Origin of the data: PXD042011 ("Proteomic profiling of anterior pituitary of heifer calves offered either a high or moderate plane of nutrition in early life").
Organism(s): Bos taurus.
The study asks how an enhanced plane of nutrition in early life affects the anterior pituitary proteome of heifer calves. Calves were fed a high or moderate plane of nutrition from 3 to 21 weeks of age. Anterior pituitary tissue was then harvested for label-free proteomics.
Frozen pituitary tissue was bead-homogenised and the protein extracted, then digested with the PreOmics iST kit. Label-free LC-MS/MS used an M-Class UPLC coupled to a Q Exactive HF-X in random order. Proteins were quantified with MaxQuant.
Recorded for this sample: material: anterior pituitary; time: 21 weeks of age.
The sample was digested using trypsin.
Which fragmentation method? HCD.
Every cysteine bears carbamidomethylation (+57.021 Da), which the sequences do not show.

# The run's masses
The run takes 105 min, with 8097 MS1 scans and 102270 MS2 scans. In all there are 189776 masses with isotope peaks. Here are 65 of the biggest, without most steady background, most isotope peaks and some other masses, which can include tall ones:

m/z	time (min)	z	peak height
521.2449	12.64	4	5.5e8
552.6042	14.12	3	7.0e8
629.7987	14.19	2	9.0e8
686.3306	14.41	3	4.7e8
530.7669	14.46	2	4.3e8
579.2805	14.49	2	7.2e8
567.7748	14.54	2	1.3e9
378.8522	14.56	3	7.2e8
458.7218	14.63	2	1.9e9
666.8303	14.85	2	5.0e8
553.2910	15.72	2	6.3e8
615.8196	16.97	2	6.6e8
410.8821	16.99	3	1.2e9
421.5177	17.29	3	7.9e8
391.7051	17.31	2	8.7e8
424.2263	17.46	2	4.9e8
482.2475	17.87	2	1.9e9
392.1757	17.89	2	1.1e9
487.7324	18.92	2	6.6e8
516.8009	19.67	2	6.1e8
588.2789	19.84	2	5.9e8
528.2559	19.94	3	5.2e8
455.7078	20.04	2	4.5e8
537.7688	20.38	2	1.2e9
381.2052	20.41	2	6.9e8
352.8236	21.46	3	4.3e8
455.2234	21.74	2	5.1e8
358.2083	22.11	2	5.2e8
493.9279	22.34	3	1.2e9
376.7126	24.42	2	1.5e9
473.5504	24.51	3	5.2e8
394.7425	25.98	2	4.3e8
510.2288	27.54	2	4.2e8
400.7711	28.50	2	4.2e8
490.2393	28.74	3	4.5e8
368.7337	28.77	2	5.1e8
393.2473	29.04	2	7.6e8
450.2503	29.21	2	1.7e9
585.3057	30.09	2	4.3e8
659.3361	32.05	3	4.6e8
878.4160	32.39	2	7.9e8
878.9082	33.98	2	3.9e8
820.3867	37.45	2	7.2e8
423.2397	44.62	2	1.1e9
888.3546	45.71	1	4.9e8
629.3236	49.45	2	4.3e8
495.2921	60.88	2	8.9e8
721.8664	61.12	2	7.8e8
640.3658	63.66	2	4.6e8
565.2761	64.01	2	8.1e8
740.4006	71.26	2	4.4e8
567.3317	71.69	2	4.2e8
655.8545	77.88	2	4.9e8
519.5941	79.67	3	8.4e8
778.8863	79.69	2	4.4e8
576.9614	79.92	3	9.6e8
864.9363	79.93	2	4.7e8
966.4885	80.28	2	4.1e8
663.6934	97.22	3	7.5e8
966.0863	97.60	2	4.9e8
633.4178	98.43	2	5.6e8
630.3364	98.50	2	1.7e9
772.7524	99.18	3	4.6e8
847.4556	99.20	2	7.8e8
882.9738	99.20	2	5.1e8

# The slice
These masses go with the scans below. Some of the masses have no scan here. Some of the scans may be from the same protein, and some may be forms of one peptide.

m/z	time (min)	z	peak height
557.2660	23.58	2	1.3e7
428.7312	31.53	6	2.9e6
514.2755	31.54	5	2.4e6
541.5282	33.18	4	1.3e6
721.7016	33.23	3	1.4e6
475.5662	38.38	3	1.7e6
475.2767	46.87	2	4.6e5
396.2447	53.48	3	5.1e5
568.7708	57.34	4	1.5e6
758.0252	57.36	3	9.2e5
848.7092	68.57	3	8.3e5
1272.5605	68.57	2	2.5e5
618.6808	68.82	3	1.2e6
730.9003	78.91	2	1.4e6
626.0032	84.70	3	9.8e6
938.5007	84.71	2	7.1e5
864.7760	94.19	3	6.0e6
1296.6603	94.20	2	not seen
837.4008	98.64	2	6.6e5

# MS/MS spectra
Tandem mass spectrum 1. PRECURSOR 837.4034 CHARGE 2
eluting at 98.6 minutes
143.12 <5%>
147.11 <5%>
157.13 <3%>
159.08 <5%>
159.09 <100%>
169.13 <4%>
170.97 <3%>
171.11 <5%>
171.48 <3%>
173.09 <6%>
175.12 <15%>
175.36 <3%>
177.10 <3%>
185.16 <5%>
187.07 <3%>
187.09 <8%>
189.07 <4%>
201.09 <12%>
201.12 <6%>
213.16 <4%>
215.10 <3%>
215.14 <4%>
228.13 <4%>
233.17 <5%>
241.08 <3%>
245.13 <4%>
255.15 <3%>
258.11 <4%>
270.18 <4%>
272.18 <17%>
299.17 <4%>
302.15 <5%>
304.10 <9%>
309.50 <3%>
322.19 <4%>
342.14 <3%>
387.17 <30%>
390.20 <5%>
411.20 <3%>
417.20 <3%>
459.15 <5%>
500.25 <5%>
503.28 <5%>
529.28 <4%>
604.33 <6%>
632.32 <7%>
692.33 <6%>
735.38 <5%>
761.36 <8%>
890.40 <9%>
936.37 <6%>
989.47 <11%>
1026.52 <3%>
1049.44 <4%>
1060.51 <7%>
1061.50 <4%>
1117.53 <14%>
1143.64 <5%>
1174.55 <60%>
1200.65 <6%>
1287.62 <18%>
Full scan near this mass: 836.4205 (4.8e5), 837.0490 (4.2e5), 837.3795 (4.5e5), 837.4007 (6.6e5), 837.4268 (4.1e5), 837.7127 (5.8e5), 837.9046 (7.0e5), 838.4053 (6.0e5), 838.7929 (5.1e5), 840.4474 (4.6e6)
Top candidate: AEWLGGAVEEYFFR 99%
Source protein: Pre-rRNA-processing protein TSR2 homolog (TSR2, Q3T090)
Peak annotations: {"143.12": "internal LG-CO", "159.09": "immonium W", "171.11": "internal LG", "173.09": "a2", "175.12": "y1", "201.09": "b2", "228.13": "internal LGG", "299.17": "internal LGGA", "322.19": "y2", "387.17": "b3", "500.25": "b4", "632.32": "y4", "761.36": "y5", "890.40": "y6", "989.47": "y7", "1060.51": "y8", "1117.53": "y9", "1174.55": "y10", "1287.62": "y11"}

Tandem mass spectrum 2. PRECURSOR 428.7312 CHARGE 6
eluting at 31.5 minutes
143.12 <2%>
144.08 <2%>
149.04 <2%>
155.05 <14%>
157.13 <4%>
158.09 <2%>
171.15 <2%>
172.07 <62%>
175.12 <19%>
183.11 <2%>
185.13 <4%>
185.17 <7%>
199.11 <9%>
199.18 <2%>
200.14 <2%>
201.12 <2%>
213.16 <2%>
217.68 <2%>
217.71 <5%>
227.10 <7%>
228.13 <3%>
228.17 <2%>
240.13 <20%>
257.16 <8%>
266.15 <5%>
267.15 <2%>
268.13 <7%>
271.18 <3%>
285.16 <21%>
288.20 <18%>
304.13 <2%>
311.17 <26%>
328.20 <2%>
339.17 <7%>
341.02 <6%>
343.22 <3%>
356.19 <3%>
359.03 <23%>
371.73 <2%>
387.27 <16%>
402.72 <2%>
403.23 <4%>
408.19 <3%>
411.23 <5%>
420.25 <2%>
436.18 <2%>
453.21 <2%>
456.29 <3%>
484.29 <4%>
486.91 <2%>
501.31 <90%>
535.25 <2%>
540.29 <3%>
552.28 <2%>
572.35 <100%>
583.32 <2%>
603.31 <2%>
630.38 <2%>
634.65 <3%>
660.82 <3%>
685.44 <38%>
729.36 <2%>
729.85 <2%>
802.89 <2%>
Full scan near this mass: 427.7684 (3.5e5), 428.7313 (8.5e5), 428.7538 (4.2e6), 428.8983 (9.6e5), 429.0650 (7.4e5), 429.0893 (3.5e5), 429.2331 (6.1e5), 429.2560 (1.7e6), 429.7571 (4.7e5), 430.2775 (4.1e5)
Top candidate: IVVKPEPSLFHDGREHSVHVER 90%
Source protein: Laminin subunit alpha-2 (LAMA2, F1MMT2)
Peak annotations: {"158.09": "y1-NH3", "175.12": "y1", "185.17": "a2", "213.16": "b2", "403.23": "y3", "540.29": "y4", "603.31": "y10^2+", "634.65": "y16^3+", "660.82": "y11^2+", "729.36": "y12^2+", "802.89": "y13^2+"}
Another precursor seems to contribute: GNLANVIR/2 at m/z 428.75, with b2 172.07, b3 285.16, y2 288.20, b4 356.19, y3 387.27, y4 501.31, y5 572.35, y6 685.44

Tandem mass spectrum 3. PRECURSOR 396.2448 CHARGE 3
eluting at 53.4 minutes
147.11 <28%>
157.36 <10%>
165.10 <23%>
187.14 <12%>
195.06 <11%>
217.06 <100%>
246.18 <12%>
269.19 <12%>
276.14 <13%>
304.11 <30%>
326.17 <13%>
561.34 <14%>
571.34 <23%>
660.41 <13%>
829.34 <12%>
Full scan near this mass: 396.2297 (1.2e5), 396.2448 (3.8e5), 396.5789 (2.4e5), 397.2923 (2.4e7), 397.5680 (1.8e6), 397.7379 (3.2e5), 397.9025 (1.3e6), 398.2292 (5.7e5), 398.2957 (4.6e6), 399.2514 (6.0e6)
Top candidate: FQVLKPLDVK 90%
Source protein: Trafficking protein particle complex subunit 13 (TRAPPC13, A7MB76)
Peak annotations: {"147.11": "y1", "246.18": "y2", "276.14": "b2", "326.17": "internal PLD", "571.34": "y5"}

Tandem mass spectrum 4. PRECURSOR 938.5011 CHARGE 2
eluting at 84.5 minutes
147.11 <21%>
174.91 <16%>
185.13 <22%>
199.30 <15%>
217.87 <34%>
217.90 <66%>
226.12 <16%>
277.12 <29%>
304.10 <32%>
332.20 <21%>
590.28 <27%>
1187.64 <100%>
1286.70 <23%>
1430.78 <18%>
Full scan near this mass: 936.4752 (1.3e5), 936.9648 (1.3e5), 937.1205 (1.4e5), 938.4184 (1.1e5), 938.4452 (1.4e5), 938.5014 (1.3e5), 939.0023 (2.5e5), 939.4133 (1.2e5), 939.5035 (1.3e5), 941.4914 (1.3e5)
Top candidate: ALFEEVPELLTETEKK 90%
Source protein: Bifunctional purine biosynthesis protein ATIC (ATIC, Q0VCK0)
Peak annotations: {"147.11": "y1", "185.13": "b2", "277.12": "internal FE", "332.20": "b3", "590.28": "b5", "1187.64": "y10", "1286.70": "y11"}

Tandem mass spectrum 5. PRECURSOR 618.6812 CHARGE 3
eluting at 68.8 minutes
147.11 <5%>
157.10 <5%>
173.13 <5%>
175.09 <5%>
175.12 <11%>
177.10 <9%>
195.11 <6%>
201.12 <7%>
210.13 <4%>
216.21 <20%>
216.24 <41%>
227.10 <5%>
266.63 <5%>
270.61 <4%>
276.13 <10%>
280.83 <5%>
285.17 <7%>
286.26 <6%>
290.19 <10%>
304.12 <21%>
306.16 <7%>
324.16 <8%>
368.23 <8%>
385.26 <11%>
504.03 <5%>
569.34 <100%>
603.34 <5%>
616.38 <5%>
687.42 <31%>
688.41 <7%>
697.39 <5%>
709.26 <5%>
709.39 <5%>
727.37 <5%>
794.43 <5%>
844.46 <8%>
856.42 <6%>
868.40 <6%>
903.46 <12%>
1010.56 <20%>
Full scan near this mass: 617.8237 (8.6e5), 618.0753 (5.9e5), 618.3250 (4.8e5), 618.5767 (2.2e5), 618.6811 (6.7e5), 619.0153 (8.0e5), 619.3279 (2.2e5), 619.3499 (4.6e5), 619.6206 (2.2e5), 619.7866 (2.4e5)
Top candidate: KLFIGGAPPEFQPSPLR 90%
Source protein: Laminin subunit alpha-2 (LAMA2, F1MMT2)
Peak annotations: {"175.12": "y1", "195.11": "internal PP", "227.10": "internal PE", "276.13": "internal FQ", "285.17": "y5^2+", "324.16": "internal PPE", "368.23": "y3-NH3", "385.26": "y3", "569.34": "y5", "616.38": "b6", "687.42": "b7", "697.39": "y6", "844.46": "y7", "1010.56": "b10"}

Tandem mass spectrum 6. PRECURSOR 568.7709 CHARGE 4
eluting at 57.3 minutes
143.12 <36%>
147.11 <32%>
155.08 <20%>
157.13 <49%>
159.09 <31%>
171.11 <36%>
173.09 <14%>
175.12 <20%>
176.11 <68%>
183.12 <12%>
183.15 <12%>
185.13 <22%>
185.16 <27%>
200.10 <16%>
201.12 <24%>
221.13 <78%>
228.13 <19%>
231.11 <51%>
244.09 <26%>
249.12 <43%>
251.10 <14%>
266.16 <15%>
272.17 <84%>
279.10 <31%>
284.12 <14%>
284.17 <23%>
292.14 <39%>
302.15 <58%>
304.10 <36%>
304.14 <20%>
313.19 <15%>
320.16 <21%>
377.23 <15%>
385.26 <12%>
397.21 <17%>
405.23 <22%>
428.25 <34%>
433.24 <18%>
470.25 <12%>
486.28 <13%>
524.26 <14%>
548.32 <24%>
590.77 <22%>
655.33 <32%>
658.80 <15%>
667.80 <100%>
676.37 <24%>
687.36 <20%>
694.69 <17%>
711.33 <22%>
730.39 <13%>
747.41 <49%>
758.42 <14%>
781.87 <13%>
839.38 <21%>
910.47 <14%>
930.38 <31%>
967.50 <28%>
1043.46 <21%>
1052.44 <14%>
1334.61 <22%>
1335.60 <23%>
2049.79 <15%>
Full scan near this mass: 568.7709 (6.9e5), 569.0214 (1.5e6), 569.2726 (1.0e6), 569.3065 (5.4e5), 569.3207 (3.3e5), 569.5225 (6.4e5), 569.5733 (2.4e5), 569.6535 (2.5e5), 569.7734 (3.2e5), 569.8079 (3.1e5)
Top candidate: FTAIYDAGVPGHLCDGQWHK 99%
Source protein: Laminin subunit alpha-2 (LAMA2, F1MMT2)
Peak annotations: {"147.11": "y1", "159.09": "immonium W", "221.13": "a2", "231.11": "b2-H2O", "244.09": "internal DAG", "249.12": "b2", "266.16": "y2-H2O", "284.17": "y2", "292.14": "internal PGH", "302.15": "b3-H2O", "320.16": "b3", "433.24": "b4", "470.25": "y3", "590.77": "y9^2+", "655.33": "y5", "658.80": "y11-H2O^2+", "667.80": "y11^2+", "711.33": "b6", "839.38": "b8", "930.38": "y7", "1043.46": "y8", "1334.61": "y11"}
Another precursor seems to contribute: GLGYAQYLPR/2 at m/z 569.31, with b2 171.11, y1 175.12, b3 228.13, y2 272.17, y3 385.26, y4 548.32, y5 676.37, y6 747.41, y8 967.50

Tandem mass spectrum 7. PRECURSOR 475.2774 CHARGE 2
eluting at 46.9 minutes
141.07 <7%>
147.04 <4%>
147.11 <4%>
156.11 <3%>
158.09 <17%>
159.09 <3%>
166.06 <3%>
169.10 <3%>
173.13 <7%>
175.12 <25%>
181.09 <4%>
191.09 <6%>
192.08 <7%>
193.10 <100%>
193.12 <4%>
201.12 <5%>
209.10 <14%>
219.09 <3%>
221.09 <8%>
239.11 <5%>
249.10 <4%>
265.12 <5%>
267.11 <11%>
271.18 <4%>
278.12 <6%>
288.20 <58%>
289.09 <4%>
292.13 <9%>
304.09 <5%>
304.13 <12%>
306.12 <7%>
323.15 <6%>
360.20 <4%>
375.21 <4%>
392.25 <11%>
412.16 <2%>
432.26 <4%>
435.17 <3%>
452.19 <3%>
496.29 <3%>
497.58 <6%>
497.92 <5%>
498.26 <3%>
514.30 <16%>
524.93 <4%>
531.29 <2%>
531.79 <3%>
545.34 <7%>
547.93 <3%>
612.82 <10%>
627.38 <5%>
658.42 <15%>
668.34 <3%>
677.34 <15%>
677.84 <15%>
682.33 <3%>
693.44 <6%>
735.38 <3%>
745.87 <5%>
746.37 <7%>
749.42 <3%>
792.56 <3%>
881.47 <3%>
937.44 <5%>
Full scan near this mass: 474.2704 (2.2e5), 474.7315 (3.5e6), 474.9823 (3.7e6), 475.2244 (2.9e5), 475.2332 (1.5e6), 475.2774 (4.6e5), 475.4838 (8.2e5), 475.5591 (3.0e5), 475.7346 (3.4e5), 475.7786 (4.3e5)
Top candidate: YQIISGLR 98%
Source protein: Sphingomyelin phosphodiesterase 4 (SMPD4, F1MBU2)
Peak annotations: {"158.09": "y1-NH3", "175.12": "y1", "271.18": "y2-NH3", "288.20": "y2", "292.13": "b2", "432.26": "y4", "545.34": "y5", "658.42": "y6"}

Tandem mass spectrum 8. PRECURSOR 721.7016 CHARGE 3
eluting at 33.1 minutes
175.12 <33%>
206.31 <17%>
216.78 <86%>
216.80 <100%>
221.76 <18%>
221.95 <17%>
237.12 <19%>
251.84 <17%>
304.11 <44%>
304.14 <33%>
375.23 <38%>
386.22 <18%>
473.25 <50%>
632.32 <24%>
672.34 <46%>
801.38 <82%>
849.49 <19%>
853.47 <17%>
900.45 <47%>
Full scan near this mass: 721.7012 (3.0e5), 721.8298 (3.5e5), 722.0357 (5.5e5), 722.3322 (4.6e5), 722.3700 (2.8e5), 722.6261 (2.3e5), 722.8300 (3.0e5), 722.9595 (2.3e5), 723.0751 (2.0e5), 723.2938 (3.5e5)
Top candidate: HRIELTVDGNQVEAQSPNR 90%
Source protein: Laminin subunit alpha-2 (LAMA2, F1MMT2)
Peak annotations: {"175.12": "y1", "237.12": "y4^2+", "386.22": "y3", "473.25": "y4", "632.32": "b11^2+", "672.34": "y6", "801.38": "y7", "849.49": "b7", "900.45": "y8"}

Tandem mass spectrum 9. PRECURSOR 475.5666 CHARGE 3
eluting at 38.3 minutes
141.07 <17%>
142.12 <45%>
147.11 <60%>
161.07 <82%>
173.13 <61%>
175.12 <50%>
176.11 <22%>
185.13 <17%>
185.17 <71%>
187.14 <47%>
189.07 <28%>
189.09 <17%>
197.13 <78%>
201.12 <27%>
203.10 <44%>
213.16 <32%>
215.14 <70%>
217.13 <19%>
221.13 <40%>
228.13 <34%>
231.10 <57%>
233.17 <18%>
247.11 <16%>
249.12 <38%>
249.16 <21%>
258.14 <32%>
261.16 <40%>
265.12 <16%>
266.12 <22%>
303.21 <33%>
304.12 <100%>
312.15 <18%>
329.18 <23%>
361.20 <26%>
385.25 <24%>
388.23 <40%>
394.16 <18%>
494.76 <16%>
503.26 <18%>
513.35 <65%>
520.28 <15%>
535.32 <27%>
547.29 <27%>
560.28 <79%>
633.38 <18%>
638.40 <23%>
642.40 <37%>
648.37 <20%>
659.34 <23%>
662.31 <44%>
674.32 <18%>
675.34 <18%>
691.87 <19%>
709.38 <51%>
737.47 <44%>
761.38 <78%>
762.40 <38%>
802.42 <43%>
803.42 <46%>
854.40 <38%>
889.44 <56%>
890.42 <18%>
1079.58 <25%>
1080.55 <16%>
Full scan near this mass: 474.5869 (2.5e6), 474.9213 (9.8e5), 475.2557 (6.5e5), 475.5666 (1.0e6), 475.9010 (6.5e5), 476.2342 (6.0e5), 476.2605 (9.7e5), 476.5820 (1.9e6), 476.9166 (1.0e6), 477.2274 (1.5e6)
Top candidate: GMFTVQVDEDRK 99%
Source protein: Laminin subunit alpha-2 (LAMA2, F1MMT2)
Peak annotations: {"147.11": "y1", "161.07": "a2", "189.07": "b2", "303.21": "y2", "494.76": "y8^2+", "547.29": "y4", "662.31": "y5", "675.34": "y11-H2O^2+", "761.38": "y6", "889.44": "y7"}

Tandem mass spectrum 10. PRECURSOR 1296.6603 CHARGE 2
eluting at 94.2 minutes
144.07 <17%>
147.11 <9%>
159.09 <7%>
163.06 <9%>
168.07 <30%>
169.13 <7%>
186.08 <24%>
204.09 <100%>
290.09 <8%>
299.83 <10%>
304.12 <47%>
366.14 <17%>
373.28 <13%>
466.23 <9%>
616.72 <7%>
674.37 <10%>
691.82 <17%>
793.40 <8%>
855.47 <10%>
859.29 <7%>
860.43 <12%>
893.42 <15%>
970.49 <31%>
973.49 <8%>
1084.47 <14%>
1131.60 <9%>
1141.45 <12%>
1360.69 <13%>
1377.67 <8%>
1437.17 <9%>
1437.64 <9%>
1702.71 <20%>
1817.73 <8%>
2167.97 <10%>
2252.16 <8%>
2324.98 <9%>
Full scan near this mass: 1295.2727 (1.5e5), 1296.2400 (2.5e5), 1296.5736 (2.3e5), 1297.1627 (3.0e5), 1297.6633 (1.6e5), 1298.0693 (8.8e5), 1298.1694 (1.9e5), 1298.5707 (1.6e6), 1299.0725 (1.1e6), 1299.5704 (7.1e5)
Top candidate: RAEISNAIDQYVTGTIGEGEDLIK 90%
Source protein: Bifunctional purine biosynthesis protein ATIC (ATIC, Q0VCK0)
Peak annotations: {"147.11": "y1", "373.28": "y3", "674.37": "y6", "855.47": "b8", "860.43": "y8", "970.49": "b9", "1131.60": "y11", "1360.69": "b12"}

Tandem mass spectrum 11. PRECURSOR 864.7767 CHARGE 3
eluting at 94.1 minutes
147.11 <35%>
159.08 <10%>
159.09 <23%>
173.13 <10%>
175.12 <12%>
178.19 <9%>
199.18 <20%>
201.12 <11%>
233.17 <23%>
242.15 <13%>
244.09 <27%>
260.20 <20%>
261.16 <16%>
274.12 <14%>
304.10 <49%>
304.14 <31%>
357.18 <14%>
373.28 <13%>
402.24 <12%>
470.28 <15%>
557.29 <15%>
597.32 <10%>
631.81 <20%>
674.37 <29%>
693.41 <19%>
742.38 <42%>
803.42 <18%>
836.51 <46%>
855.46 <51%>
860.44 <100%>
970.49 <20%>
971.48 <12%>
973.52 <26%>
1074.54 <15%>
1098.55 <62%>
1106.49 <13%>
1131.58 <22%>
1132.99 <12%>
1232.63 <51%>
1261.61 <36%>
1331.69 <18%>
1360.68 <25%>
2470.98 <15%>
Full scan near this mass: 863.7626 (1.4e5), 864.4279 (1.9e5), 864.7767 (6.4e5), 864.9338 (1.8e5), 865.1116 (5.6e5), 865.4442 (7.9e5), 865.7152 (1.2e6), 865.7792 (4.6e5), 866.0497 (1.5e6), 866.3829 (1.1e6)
Same neutral mass as scan 10, at another charge and at about the same time. The peaks in common include that scan's b8, b9, b12, y1, y3, y6, y8 and y11.
Top candidate: RAEISNAIDQYVTGTIGEGEDLIK 99%
Source protein: Bifunctional purine biosynthesis protein ATIC (ATIC, Q0VCK0)
Peak annotations: {"147.11": "y1", "159.08": "internal TG", "173.13": "internal IS-CO", "201.12": "internal IS", "244.09": "internal DQ", "260.20": "y2", "357.18": "internal IDQ", "373.28": "y3", "470.28": "b4", "557.29": "b5", "674.37": "y6", "742.38": "b7", "803.42": "y7", "855.46": "b8", "860.44": "y8", "970.49": "b9", "973.52": "y9", "1098.55": "b10", "1131.58": "y11", "1232.63": "y12", "1261.61": "b11", "1331.69": "y13", "1360.68": "b12"}

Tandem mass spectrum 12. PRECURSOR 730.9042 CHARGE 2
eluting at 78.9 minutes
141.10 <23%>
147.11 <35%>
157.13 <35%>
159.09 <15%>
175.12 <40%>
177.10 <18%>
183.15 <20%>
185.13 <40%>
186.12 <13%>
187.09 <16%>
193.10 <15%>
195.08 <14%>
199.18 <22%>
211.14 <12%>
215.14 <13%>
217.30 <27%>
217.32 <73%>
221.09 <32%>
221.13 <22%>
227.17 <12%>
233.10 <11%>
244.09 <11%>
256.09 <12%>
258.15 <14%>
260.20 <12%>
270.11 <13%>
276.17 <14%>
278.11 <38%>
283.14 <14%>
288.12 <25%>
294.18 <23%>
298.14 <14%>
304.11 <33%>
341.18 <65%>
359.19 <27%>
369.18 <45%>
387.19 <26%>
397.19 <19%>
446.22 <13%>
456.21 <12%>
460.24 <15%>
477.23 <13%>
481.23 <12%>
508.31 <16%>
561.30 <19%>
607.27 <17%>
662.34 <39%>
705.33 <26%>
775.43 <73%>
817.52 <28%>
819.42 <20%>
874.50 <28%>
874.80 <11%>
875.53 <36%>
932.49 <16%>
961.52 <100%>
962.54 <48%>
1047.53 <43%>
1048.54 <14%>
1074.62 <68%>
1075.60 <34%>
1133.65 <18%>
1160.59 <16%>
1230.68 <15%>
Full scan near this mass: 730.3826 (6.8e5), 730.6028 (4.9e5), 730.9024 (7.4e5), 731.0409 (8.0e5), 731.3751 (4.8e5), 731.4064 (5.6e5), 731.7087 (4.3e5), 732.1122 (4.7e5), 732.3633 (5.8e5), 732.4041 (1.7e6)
Top candidate: ETGVISVLTTGLDR 99%
Source protein: Cadherin-1 (CDH1, Q6R8F2)
Peak annotations: {"175.12": "y1", "258.15": "internal TGV", "270.11": "b3-H2O", "288.12": "b3", "359.19": "a4", "369.18": "b4-H2O", "387.19": "b4", "460.24": "y4", "561.30": "y5", "662.34": "y6", "775.43": "y7", "874.50": "y8", "961.52": "y9", "1074.62": "y10", "1230.68": "y12"}

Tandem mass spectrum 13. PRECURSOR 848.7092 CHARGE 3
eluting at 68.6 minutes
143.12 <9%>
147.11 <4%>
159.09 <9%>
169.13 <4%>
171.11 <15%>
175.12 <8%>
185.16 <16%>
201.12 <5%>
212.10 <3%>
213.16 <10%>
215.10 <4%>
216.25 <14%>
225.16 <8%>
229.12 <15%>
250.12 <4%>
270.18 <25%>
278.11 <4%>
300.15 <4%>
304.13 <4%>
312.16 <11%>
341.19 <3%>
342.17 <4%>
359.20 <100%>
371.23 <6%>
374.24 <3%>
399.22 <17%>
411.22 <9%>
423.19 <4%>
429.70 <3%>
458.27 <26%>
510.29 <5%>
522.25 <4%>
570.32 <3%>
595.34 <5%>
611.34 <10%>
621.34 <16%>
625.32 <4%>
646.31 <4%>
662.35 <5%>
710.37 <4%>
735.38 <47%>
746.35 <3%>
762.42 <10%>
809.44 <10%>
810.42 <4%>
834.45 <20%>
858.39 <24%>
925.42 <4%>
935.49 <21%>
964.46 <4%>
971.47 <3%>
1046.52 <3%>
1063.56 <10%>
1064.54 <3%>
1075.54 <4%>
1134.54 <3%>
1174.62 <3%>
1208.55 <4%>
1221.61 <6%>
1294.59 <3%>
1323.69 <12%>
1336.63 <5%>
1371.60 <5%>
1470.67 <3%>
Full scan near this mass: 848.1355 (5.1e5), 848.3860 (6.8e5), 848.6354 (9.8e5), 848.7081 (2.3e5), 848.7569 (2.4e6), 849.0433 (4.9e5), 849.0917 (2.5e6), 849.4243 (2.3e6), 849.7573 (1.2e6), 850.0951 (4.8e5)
Top candidate: NGNYCVLQMDQSYIPDENEVR 90%
Source protein: Bifunctional purine biosynthesis protein ATIC (ATIC, Q0VCK0)
Peak annotations: {"175.12": "y1", "429.70": "y7^2+", "646.31": "y5", "858.39": "y7", "971.47": "y8", "1134.54": "y9"}

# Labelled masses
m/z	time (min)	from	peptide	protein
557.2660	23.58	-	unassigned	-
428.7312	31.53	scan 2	IVVKPEPSLFHDGREHSVHVER	LAMA2
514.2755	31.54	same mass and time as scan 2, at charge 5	IVVKPEPSLFHDGREHSVHVER	LAMA2
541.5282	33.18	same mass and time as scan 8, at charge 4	HRIELTVDGNQVEAQSPNR	LAMA2
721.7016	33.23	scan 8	HRIELTVDGNQVEAQSPNR	LAMA2
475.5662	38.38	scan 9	GMFTVQVDEDRK	LAMA2
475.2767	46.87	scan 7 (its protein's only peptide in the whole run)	YQIISGLR	SMPD4 (rests on one peptide)
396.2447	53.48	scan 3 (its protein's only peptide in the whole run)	FQVLKPLDVK	TRAPPC13 (rests on one peptide)
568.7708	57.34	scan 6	FTAIYDAGVPGHLCDGQWHK	LAMA2
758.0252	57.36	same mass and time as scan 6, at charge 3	FTAIYDAGVPGHLCDGQWHK	LAMA2
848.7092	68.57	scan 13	NGNYCVLQMDQSYIPDENEVR	ATIC
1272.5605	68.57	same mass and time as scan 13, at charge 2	NGNYCVLQMDQSYIPDENEVR	ATIC
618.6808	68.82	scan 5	KLFIGGAPPEFQPSPLR	LAMA2
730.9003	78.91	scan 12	ETGVISVLTTGLDR	CDH1
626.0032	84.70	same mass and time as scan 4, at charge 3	ALFEEVPELLTETEKK	ATIC
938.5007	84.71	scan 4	ALFEEVPELLTETEKK	ATIC
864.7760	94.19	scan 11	RAEISNAIDQYVTGTIGEGEDLIK	ATIC
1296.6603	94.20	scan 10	RAEISNAIDQYVTGTIGEGEDLIK	ATIC
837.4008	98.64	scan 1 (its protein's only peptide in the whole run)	AEWLGGAVEEYFFR	TSR2 (rests on one peptide)

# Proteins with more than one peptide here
- Scans 2, 5, 6, 8 and 9: 5 peptides of Laminin subunit alpha-2 (LAMA2, F1MMT2). These scans cover residues 2609-2630, 2633-2644, 2659-2675, 3008-3027 and 3035-3053 of its 3122 residues.
- Scans 4, 10, 11 and 13: 3 peptides of Bifunctional purine biosynthesis protein ATIC (ATIC, Q0VCK0). These scans cover residues 359-379, 484-507 and 510-525 of its 592 residues.